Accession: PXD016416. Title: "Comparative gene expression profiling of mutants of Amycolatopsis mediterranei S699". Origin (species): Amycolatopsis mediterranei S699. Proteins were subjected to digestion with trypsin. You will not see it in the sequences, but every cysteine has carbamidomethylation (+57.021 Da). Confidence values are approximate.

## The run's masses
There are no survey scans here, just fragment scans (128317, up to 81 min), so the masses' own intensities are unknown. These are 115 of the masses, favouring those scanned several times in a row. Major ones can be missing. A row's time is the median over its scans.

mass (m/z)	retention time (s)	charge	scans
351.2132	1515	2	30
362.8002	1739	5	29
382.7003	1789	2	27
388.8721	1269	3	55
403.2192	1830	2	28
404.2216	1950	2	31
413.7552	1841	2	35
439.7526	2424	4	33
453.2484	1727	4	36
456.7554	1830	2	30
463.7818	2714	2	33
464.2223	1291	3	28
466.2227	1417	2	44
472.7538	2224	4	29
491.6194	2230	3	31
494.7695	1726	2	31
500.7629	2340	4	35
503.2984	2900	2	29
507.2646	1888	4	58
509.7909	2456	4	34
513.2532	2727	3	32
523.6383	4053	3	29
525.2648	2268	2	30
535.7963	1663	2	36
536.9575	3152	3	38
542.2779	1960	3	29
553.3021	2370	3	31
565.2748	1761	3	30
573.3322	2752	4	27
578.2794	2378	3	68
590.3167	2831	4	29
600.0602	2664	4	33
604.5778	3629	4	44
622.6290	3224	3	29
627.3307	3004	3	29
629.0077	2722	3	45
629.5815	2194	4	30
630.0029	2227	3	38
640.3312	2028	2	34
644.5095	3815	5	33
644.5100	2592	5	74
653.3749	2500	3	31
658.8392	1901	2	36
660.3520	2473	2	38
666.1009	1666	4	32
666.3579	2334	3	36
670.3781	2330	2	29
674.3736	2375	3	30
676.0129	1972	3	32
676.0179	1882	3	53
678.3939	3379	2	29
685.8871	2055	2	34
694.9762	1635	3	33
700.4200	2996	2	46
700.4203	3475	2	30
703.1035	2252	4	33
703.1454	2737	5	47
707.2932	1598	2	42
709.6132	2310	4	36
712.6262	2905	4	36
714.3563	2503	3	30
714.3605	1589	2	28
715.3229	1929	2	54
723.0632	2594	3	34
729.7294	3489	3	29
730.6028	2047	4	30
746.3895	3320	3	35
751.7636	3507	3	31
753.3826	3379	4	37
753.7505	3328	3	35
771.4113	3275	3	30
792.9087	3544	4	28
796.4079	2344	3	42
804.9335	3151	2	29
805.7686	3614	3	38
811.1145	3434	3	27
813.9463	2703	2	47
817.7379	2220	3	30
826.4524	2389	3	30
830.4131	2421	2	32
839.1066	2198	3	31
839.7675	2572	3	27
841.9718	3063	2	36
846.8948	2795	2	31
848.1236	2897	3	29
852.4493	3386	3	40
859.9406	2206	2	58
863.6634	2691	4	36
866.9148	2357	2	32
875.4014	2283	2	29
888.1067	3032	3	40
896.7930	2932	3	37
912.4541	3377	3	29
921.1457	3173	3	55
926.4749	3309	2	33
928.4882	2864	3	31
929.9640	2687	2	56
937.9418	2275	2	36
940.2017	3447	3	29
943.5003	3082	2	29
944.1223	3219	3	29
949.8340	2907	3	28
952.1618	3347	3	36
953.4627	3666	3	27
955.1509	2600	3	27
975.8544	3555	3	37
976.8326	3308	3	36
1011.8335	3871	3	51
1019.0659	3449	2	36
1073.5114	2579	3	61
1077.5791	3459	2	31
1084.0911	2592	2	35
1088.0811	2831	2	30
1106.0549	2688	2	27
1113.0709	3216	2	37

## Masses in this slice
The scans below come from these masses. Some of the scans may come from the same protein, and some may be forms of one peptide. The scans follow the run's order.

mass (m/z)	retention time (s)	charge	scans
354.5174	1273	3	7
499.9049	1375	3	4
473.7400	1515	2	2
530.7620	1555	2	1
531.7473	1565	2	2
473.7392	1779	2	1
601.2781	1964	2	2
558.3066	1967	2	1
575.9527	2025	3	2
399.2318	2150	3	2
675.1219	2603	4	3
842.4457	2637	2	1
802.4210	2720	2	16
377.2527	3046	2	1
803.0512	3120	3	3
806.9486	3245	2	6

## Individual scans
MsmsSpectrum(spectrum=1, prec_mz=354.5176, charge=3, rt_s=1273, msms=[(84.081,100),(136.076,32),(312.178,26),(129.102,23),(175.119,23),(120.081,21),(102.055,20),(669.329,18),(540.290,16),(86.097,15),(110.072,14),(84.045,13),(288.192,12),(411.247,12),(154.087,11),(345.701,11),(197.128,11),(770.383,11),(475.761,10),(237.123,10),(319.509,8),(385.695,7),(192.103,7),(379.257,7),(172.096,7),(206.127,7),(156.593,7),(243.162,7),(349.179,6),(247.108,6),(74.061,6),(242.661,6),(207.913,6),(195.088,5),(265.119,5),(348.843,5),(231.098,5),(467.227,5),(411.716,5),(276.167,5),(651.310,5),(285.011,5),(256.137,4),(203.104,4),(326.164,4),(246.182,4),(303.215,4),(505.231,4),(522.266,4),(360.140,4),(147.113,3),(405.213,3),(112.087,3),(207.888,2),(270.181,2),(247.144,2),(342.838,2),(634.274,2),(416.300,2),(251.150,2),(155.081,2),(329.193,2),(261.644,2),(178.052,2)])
Match: KYTEEVHR (confidence 99%)
Identified fragments:
74.061	immonium T
84.045	immonium E-H2O
84.081	immonium K-NH3
102.055	immonium E
110.072	immonium H
112.087	immonium R-NH3
136.076	immonium Y
156.593	y2++
175.119	y1
206.127	y3++
261.644	y4-H2O++
312.178	y2
326.164	y5-H2O++
348.843	precursor-NH3+++
349.179	precursor-NH3+++ iso1
360.140	int. TEE
385.695	y6++
411.247	y3
467.227	y7++
505.231	b4-NH3
540.290	y4
634.274	b5-NH3
669.329	y5
770.383	y6

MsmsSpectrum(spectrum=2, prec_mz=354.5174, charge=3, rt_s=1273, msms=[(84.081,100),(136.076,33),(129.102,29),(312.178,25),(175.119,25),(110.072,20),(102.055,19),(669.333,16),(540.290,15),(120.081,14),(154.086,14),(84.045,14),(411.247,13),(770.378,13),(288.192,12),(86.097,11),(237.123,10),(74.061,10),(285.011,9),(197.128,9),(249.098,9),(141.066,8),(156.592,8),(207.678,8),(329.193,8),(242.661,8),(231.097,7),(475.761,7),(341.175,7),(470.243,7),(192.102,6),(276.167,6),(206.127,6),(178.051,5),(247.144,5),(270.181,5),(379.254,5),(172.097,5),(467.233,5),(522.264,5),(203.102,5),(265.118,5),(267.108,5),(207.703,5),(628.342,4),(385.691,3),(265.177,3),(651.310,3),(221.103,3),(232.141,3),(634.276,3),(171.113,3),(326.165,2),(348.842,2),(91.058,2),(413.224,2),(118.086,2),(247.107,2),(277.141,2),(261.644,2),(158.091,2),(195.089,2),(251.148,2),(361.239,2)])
Same precursor as scan 1 and at about the same time. Recurring here: scan 1's y2++, y3, y3++, y4, y5, y6, y6++ and y7++.
Match: KYTEEVHR (confidence 99%)
Identified fragments:
74.061	immonium T
84.045	immonium E-H2O
84.081	immonium K-NH3
102.055	immonium E
110.072	immonium H
136.076	immonium Y
156.592	y2++
158.091	y1-NH3
175.119	y1
206.127	y3++
261.644	y4-H2O++
312.178	y2
326.165	y5-H2O++
348.842	precursor-NH3+++
385.691	y6++
411.247	y3
467.233	y7++
522.264	b4
540.290	y4
634.276	b5-NH3
669.333	y5
770.378	y6

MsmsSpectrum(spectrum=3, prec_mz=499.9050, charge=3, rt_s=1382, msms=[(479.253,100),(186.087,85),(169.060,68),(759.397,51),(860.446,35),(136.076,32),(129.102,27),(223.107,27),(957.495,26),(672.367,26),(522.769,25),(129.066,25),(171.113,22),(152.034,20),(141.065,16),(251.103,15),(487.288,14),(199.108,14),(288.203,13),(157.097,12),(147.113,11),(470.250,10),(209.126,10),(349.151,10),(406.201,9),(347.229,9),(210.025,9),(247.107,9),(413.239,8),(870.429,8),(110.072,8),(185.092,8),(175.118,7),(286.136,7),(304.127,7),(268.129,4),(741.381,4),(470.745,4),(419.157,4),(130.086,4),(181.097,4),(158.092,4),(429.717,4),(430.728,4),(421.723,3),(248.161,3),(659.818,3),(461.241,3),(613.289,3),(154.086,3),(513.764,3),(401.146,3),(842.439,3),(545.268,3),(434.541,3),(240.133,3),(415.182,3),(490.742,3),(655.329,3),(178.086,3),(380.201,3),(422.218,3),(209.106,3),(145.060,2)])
Match: not identified

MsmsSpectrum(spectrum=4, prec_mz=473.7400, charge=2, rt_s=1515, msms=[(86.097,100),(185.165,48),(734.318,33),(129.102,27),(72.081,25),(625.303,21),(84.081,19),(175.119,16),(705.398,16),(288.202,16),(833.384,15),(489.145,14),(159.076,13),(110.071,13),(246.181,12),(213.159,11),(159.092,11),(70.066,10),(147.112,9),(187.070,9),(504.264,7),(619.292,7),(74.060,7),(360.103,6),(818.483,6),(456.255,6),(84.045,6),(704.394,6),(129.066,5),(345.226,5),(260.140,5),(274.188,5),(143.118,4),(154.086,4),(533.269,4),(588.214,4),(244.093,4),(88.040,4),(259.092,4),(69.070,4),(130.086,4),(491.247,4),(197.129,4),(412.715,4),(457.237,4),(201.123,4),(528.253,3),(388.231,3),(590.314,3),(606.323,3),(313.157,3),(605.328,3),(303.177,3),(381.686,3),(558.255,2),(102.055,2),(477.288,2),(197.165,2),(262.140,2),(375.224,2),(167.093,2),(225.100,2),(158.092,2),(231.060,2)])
Match: IVDDEEVK (confidence 99%)
Identified fragments:
72.081	immonium V
84.045	immonium E-H2O
84.081	immonium K-NH3
86.097	immonium L/I
88.040	immonium D
102.055	immonium E
129.102	y1-H2O
130.086	y1-NH3
147.112	y1
185.165	a2
213.159	b2
231.060	int. DD
246.181	y2
259.092	int. EE
360.103	int. DDE
375.224	y3
489.145	int. DDEE
504.264	y4
619.292	y5
734.318	y6
833.384	y7

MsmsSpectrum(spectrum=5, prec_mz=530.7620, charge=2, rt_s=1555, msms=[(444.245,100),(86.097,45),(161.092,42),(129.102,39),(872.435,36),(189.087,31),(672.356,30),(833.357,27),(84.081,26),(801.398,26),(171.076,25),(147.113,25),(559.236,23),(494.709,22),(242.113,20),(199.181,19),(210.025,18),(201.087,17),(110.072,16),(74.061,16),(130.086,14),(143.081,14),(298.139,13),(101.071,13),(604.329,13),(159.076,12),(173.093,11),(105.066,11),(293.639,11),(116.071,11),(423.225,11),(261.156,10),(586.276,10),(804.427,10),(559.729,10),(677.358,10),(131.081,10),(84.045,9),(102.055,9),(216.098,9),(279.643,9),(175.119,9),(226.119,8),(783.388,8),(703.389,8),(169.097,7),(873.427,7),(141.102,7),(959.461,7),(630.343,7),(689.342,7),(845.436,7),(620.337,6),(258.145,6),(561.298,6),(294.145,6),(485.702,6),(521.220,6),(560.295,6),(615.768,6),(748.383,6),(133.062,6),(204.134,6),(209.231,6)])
Match: TSAELDPAEK (confidence 99%)
Identified fragments:
74.061	a1
84.045	immonium E-H2O
84.081	immonium K-NH3
86.097	immonium L/I
102.055	immonium E
129.102	y1-H2O
130.086	y1-NH3
131.081	int. SA-CO
141.102	int. PA-CO
147.113	y1
159.076	int. SA
161.092	a2
169.097	int. PA
171.076	b2-H2O
173.093	int. AE-CO
189.087	b2
201.087	int. AE
242.113	b3-H2O
258.145	y2-H2O
298.139	int. PAE
444.245	y4
672.356	y6
783.388	y7-H2O
801.398	y7
872.435	y8
959.461	y9

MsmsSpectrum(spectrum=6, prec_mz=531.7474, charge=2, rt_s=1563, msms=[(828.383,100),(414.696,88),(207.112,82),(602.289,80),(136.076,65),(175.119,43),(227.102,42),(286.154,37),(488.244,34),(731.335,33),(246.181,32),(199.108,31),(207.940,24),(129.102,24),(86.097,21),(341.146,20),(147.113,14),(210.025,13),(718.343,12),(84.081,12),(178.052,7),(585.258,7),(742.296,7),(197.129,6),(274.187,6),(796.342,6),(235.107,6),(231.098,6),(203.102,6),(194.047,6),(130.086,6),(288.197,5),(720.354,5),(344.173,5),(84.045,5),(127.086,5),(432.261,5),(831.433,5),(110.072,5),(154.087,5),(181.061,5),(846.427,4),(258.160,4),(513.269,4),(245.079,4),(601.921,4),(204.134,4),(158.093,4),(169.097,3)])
Match: AYPENPTDR (confidence 99%)
Identified fragments:
84.045	immonium E-H2O
136.076	immonium Y
158.093	y1-NH3
175.119	y1
199.108	int. PT
207.112	a2
227.102	int. PE
235.107	b2
341.146	int. PEN
414.696	y7++
488.244	y4
585.258	y5-NH3
602.289	y5
731.335	y6
828.383	y7

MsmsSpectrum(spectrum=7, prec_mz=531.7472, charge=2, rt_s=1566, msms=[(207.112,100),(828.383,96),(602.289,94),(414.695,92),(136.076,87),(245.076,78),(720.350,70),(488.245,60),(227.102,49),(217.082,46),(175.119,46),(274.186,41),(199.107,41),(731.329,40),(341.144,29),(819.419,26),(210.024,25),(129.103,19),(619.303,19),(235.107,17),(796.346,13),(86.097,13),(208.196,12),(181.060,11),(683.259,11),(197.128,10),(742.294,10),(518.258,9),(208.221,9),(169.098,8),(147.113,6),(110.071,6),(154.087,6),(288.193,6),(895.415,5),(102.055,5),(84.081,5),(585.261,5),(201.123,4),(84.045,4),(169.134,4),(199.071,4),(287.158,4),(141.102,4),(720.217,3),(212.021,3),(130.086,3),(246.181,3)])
The same precursor as scan 6 and at about the same time. Shared peaks include scan 6's b2, y1, y4, y5, y6, y7 and y7++.
Match: AYPENPTDR (confidence 99%)
Identified fragments:
84.045	immonium E-H2O
102.055	immonium E
136.076	immonium Y
175.119	y1
199.071	int. TD-H2O
199.107	int. PT
207.112	a2
217.082	int. TD
227.102	int. PE
235.107	b2
341.144	int. PEN
414.695	y7++
488.245	y4
585.261	y5-NH3
602.289	y5
731.329	y6
828.383	y7
Probably mixed in: DEVTTEDVR, 2+, precursor 532.25. Ions: b2 245.076, y2 274.186, y4 518.258, y5 619.303, y6 720.350, y7 819.419

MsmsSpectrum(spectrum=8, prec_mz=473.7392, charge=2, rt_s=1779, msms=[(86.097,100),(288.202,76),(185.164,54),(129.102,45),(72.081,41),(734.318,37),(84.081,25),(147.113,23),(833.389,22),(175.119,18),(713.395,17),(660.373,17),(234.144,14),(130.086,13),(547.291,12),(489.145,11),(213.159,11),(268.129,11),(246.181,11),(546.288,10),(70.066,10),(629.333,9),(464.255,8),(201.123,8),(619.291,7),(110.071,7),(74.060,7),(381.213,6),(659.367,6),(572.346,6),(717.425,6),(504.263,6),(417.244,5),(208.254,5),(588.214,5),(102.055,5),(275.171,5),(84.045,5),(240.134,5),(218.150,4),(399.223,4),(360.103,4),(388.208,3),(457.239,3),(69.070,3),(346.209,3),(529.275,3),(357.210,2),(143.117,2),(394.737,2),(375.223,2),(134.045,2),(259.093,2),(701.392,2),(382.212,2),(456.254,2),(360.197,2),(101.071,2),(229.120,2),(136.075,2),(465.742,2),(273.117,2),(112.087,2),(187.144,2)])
The same precursor as scan 4, but 4 min later. The peaks in common include that scan's b2, y1, y2, y3, y4, y5, y6 and y7.
Match: IVDDEEVK (confidence 99%)
Identified fragments:
72.081	immonium V
84.045	immonium E-H2O
84.081	immonium K-NH3
86.097	immonium L/I
102.055	immonium E
129.102	y1-H2O
130.086	y1-NH3
147.113	y1
185.164	a2
201.123	int. EV-CO
213.159	b2
229.120	int. EV
246.181	y2
259.093	int. EE
357.210	y3-H2O
360.103	int. DDE
375.223	y3
489.145	int. DDEE
504.263	y4
619.291	y5
734.318	y6
833.389	y7

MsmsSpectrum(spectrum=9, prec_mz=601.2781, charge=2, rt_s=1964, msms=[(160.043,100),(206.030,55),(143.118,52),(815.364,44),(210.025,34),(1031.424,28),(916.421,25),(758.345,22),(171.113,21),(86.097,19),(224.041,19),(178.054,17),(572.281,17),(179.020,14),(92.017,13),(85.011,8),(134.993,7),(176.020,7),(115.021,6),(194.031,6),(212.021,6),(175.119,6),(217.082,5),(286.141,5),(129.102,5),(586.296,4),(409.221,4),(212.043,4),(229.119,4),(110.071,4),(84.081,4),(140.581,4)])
Match: GLDTGGEYAYR (confidence 99%)
Identified fragments:
86.097	immonium L/I
143.118	a2
171.113	b2
175.119	y1
217.082	int. DT
229.119	int. LD
286.141	b3
409.221	y3
572.281	y4
758.345	y6
815.364	y7
916.421	y8
1031.424	y9

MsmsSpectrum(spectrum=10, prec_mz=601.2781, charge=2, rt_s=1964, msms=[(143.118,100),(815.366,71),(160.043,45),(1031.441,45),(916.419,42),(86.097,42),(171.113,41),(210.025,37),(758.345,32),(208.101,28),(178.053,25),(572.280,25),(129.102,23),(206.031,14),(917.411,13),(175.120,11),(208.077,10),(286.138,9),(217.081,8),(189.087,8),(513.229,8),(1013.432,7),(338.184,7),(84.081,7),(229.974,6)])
The same precursor as scan 9 and at about the same time. Recurring here: that scan's b2, b3, y1, y4, y6, y7, y8 and y9.
Match: GLDTGGEYAYR (confidence 99%)
Identified fragments:
86.097	immonium L/I
143.118	a2
171.113	b2
175.120	y1
189.087	int. DT-CO
217.081	int. DT
286.138	b3
338.184	y2
572.280	y4
758.345	y6
815.366	y7
916.419	y8
1013.432	y9-H2O
1031.441	y9

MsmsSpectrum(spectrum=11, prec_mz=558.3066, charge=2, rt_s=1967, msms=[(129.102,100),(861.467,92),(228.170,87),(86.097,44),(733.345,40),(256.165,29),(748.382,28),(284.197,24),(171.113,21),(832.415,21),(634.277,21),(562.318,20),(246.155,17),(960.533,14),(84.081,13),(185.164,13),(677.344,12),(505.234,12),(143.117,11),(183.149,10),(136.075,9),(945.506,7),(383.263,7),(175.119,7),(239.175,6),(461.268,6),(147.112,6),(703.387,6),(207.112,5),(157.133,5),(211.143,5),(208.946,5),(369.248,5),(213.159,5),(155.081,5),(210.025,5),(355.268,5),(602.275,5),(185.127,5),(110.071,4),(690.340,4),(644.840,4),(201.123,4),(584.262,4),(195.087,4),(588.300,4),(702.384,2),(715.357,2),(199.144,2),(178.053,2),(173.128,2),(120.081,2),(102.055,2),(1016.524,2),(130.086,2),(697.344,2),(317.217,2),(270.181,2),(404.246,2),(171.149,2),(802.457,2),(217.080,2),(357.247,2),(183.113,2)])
Match: VALVVESGDAR (confidence 99%)
Identified fragments:
86.097	immonium L/I
102.055	immonium E
143.117	a2
171.113	b2
175.119	y1
246.155	y2
284.197	b3
355.268	a4
383.263	b4
505.234	y5
634.277	y6
733.345	y7
832.415	y8
945.506	y9
1016.524	y10

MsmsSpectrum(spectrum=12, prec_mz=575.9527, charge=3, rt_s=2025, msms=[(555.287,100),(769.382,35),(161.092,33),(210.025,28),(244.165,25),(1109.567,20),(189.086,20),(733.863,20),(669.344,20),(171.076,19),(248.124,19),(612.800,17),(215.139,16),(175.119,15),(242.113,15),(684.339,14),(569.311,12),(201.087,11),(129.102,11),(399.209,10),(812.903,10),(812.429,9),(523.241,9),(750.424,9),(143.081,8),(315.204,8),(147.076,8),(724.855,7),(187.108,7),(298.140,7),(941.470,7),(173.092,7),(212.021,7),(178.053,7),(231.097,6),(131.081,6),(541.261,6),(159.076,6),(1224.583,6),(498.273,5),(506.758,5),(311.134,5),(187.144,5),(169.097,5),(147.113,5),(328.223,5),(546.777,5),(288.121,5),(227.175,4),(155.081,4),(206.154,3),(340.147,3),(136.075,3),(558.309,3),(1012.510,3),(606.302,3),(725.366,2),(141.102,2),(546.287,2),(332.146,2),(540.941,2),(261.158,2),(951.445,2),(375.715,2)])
Relative to scan 5, this peptide measures about 665.33 Da heavier. The peaks in common include that scan's b2. Shifted by that mass: scan 5's y1 to 812.429 (y7 here), y4 to 1109.567 (y10 here).
Match: TSAELDPAEKDAVSHR (confidence 99%)
Identified fragments:
131.081	int. SA-CO
141.102	int. PA-CO
159.076	int. SA
161.092	a2
169.097	int. PA
171.076	b2-H2O
173.092	int. AE-CO
175.119	y1
187.108	int. VS
189.086	b2
201.087	int. AE
242.113	b3-H2O
288.121	int. SAE
298.140	int. PAE
399.209	y3
498.273	y4
506.758	y9++
541.261	int. PAEKD
546.287	y10-H2O++
546.777	y10-NH3++
555.287	y10++
569.311	y5
612.800	y11++
669.344	y12++
684.339	y6
724.855	y13-H2O++
733.863	y13++
769.382	y14++
812.429	y7
812.903	y15++
941.470	y8
1012.510	y9
1109.567	y10
1224.583	y11

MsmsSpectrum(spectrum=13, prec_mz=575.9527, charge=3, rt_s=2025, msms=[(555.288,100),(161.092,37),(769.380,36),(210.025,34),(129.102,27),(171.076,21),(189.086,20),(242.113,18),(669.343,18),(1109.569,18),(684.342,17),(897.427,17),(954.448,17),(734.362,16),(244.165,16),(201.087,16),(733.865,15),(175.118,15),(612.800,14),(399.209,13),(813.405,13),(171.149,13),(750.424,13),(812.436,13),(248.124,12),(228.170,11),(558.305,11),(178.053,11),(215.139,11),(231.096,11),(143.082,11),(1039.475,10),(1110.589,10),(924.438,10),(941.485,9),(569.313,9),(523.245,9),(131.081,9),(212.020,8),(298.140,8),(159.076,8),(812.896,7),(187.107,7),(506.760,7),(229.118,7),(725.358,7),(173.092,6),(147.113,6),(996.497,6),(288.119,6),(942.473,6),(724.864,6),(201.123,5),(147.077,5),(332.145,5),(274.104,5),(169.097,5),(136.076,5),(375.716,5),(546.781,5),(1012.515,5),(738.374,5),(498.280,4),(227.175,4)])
The same precursor as scan 12 and at about the same time. Recurring here: scan 12's y9++, y10, y10++, y11++, y12++, y13++, y14++ and y15++.
Match: TSAELDPAEKDAVSHR (confidence 99%)
Identified fragments:
131.081	int. SA-CO
159.076	int. SA
161.092	a2
169.097	int. PA
171.076	b2-H2O
173.092	int. AE-CO
175.118	y1
187.107	int. VS
189.086	b2
201.087	int. AE
201.123	int. LD-CO
229.118	int. LD
242.113	b3-H2O
288.119	int. SAE
298.140	int. PAE
399.209	y3
498.280	y4
506.760	y9++
546.781	y10-NH3++
555.288	y10++
569.313	y5
612.800	y11++
669.343	y12++
684.342	y6
724.864	y13-H2O++
725.358	y13-NH3++
733.865	y13++
734.362	y13++ iso1
769.380	y14++
812.436	y7
812.896	y15++
813.405	y15++ iso1
941.485	y8
1012.515	y9
1109.569	y10

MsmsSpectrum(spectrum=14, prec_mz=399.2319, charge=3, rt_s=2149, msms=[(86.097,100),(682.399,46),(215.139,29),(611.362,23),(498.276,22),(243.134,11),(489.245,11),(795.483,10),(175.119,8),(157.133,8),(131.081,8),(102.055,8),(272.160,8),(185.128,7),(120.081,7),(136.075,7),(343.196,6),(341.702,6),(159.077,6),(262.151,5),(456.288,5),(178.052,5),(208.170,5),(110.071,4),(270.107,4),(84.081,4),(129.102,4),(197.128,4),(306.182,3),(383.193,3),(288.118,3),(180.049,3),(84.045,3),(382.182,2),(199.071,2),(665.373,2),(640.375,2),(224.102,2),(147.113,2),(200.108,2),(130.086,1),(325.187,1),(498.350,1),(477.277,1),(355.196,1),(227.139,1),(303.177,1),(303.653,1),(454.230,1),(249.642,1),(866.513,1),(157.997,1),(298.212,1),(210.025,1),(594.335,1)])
Match: LESAIALVHSR (confidence 99%)
Identified fragments:
84.045	immonium E-H2O
86.097	immonium L/I
102.055	immonium E
110.071	immonium H
131.081	int. SA-CO
157.133	int. AI-CO
159.077	int. SA
175.119	y1
185.128	int. AI
200.108	y3++
215.139	a2
243.134	b2
249.642	y4++
262.151	y2
270.107	int. ESA-H2O
272.160	int. SAI
288.118	int. ESA
298.212	int. IAL
306.182	y5++
341.702	y6++
343.196	int. SAIA
382.182	y3-NH3
383.193	b4-H2O
477.277	y9++
498.276	y4
594.335	y5-NH3
611.362	y5
665.373	y6-NH3
682.399	y6
795.483	y7
866.513	y8

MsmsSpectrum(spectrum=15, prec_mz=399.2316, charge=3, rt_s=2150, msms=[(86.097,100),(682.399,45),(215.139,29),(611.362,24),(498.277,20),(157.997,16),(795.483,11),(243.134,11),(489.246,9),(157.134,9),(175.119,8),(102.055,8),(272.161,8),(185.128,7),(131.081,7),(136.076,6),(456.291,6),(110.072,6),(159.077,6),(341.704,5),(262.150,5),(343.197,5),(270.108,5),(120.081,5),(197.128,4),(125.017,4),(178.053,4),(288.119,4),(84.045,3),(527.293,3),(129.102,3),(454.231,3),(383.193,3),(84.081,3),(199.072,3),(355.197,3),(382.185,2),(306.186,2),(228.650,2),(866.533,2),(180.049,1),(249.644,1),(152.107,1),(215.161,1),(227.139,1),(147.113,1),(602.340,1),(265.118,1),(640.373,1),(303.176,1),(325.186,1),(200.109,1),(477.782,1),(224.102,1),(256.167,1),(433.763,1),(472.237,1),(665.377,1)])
The same precursor as scan 14 and at about the same time. Recurring here: scan 14's y3++, y4, y4++, y5, y5++, y6, y6++ and y7.
Match: LESAIALVHSR (confidence 99%)
Identified fragments:
84.045	immonium E-H2O
86.097	immonium L/I
102.055	immonium E
110.072	immonium H
131.081	int. SA-CO
157.134	int. AI-CO
159.077	int. SA
175.119	y1
185.128	int. AI
200.109	y3++
215.139	a2
243.134	b2
249.644	y4++
256.167	int. AIA
262.150	y2
270.108	int. ESA-H2O
272.161	int. SAI
288.119	int. ESA
306.186	y5++
341.704	y6++
343.197	int. SAIA
382.185	y3-NH3
383.193	b4-H2O
433.763	y8++
498.277	y4
611.362	y5
665.377	y6-NH3
682.399	y6
795.483	y7

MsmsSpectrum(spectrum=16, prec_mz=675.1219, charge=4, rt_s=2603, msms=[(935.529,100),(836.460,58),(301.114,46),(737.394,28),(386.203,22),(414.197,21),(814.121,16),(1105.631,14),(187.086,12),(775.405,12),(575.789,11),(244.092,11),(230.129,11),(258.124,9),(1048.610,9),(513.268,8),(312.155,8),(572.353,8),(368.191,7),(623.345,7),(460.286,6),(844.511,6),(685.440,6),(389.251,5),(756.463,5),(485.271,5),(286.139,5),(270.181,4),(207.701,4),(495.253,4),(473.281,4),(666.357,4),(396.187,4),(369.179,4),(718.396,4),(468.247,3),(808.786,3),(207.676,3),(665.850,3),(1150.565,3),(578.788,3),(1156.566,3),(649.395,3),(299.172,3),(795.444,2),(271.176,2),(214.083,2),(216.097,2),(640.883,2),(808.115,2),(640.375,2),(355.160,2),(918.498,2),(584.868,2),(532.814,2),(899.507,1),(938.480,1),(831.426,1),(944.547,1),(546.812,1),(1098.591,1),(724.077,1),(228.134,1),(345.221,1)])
Match: none found

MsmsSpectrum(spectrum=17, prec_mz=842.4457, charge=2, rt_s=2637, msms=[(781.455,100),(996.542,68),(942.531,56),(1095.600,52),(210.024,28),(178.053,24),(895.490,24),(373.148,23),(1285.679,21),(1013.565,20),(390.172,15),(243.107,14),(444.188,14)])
Match: QNFAQVTNPPLDAIR (confidence 90%)
Identified fragments:
243.107	b2
373.148	b3-NH3
390.172	b3
444.188	b4-NH3
781.455	y7
895.490	y8
996.542	y9
1095.600	y10

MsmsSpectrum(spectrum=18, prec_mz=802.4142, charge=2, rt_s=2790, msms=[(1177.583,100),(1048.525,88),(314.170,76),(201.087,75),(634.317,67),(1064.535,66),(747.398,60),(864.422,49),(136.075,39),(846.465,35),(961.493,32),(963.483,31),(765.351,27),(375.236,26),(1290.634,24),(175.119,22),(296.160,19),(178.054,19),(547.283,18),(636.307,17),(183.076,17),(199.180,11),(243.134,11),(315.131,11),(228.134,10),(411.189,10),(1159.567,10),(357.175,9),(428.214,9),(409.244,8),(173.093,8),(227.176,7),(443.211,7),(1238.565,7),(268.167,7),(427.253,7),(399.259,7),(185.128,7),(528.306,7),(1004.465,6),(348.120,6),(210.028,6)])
Match: EALLESDVISGDLSR (confidence 99%)
Identified fragments:
173.093	a2
175.119	y1
183.076	b2-H2O
185.128	int. AL
199.180	int. LL-CO
201.087	b2
227.176	int. LL
243.134	int. LE
296.160	b3-H2O
314.170	b3
375.236	y3
399.259	a4
409.244	b4-H2O
427.253	b4
547.283	y5
634.317	y6
747.398	y7
846.465	y8
961.493	y9
1048.525	y10
1159.567	y11-H2O
Probably mixed in: LNEALTVVEAGGFER, 2+, precursor 802.92. Ions: b2 228.134, b3 357.175, b4 428.214, y6 636.307, y7 765.351, y8 864.422, y9 963.483, y10 1064.535

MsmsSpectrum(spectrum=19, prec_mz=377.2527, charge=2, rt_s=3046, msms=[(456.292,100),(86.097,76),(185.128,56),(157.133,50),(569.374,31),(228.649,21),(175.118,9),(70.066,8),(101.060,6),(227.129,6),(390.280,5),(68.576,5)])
Match: ALLPALR (confidence 90%)
Identified fragments:
70.066	immonium P
86.097	immonium L/I
157.133	a2
175.118	y1
185.128	b2
228.649	y4++
456.292	y4
569.374	y5

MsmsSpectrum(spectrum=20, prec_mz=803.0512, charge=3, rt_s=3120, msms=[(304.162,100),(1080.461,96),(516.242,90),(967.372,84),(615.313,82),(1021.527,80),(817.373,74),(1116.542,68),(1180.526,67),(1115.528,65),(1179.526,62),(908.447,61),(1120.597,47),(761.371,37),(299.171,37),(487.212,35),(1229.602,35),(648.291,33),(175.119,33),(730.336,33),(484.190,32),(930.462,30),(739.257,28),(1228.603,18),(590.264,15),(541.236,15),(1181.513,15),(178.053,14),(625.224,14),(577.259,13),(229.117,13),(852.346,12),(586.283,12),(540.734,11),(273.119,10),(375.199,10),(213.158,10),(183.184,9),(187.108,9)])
Match: HGDDEANLDLVLGQLSDVPDER (confidence 99%)
Identified fragments:
175.119	y1
213.158	int. LV
229.117	int. LD
299.171	int. ANL
304.162	y2
484.190	b9++
516.242	y4
540.734	b10++
590.264	b11++
615.313	y5
625.224	b6
730.336	y6
739.257	b7
817.373	y7
852.346	b8
930.462	y8
967.372	b9
1080.461	b10
1115.528	y10
1179.526	b11
1180.526	b11 iso1
1228.603	y11

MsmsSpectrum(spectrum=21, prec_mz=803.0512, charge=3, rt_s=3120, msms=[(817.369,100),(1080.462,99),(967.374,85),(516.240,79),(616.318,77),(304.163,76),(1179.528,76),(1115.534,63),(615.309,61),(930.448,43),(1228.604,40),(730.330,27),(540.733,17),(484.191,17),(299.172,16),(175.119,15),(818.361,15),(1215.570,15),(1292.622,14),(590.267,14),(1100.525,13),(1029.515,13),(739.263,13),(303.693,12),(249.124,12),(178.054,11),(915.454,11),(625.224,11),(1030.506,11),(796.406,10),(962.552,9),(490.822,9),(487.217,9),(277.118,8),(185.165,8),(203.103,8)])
The same precursor as scan 20 and at about the same time. The peaks in common include that scan's y2, y4, y5, y6, y7, y8, y10 and y11.
Match: HGDDEANLDLVLGQLSDVPDER (confidence 99%)
Identified fragments:
175.119	y1
299.172	int. ANL
304.163	y2
484.191	b9++
516.240	y4
540.733	b10++
590.267	b11++
615.309	y5
625.224	b6
730.330	y6
739.263	b7
817.369	y7
930.448	y8
967.374	b9
1080.462	b10
1115.534	y10
1179.528	b11
1228.604	y11
1292.622	b12

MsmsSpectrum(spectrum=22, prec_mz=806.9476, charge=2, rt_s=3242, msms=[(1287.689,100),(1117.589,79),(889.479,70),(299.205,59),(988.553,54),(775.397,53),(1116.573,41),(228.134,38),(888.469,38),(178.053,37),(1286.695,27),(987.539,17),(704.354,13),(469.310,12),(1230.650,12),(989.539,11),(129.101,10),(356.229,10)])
Match: LGGVGLEVLAEEVATR (confidence 90%)
Identified fragments:
228.134	b3
704.354	y6
775.397	y7
888.469	y8
987.539	y9
1116.573	y10
1286.695	y12

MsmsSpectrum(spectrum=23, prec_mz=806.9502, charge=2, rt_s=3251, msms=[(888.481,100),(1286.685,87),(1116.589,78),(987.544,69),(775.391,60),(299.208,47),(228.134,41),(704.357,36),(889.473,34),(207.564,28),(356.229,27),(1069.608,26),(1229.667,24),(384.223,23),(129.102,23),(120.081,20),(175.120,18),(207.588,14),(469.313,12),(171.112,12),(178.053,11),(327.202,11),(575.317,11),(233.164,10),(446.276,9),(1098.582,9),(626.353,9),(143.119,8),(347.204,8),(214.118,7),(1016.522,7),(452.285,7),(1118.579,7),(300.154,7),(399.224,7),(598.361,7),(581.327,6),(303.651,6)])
Same precursor as scan 22 and at about the same time. Recurring here: that scan's b3, y6, y7, y8, y9, y10 and y12.
Match: LGGVGLEVLAEEVATR (confidence 99%)
Identified fragments:
143.119	a2
171.112	b2
175.120	y1
214.118	int. GGV
228.134	b3
299.208	a4
300.154	int. GLE
327.202	b4
347.204	y3
356.229	a5
384.223	b5
399.224	int. VGLE
446.276	y4
575.317	y5
626.353	b7
704.357	y6
775.391	y7
888.481	y8
987.544	y9
1098.582	y10-H2O
1116.589	y10
1229.667	y11
1286.685	y12

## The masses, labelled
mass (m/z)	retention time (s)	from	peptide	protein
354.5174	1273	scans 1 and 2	KYTEEVHR	Glutamate synthase (NADPH/NADH) large chain (A0A9R0NUF9)
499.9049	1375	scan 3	unassigned	-
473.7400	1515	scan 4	IVDDEEVK	Glutamate synthase (NADPH/NADH) large chain (A0A9R0NUF9)
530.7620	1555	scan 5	TSAELDPAEK	dITP/XTP pyrophosphatase (A0A9R0P521)
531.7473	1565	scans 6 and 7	AYPENPTDR	Glutamate synthase (NADPH/NADH) large chain (A0A9R0NUF9)
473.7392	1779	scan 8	IVDDEEVK	Glutamate synthase (NADPH/NADH) large chain (A0A9R0NUF9)
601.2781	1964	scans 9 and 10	GLDTGGEYAYR	Glutamate synthase (NADPH/NADH) large chain (A0A9R0NUF9)
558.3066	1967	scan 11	VALVVESGDAR	Glutamate synthase (NADPH/NADH) large chain (A0A9R0NUF9)
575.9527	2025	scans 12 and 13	TSAELDPAEKDAVSHR	dITP/XTP pyrophosphatase (A0A9R0P521)
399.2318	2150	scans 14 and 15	LESAIALVHSR	Glutamate synthase (NADPH/NADH) large chain (A0A9R0NUF9)
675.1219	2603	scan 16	unassigned	-
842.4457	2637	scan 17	QNFAQVTNPPLDAIR	Glutamate synthase (NADPH/NADH) large chain (A0A9R0NUF9)
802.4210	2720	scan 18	EALLESDVISGDLSR	Glutamate synthase (NADPH/NADH) large chain (A0A9R0NUF9)
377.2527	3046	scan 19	ALLPALR	dITP/XTP pyrophosphatase (A0A9R0P521)
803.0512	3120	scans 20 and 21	HGDDEANLDLVLGQLSDVPDER	dITP/XTP pyrophosphatase (A0A9R0P521)
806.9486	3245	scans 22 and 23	LGGVGLEVLAEEVATR	Glutamate synthase (NADPH/NADH) large chain (A0A9R0NUF9)

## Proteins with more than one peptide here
- Scans 1, 2, 4, 6, 7, 8, 9, 10, 11, 14, 15, 17, 18, 22 and 23: 9 peptides of Glutamate synthase (NADPH/NADH) large chain (RAM_11740, A0A9R0NUF9). These scans cover residues 223-233, 271-285, 423-430, 520-534, 665-675, 771-786, 790-798, 802-812 and 842-849 of its 1517 residues.
- Scans 5, 12, 13, 19, 20 and 21: 4 peptides of dITP/XTP pyrophosphatase (RAM_39575, A0A9R0P521). These scans cover residues 96-117, 170-185 and 191-197 of its 200 residues.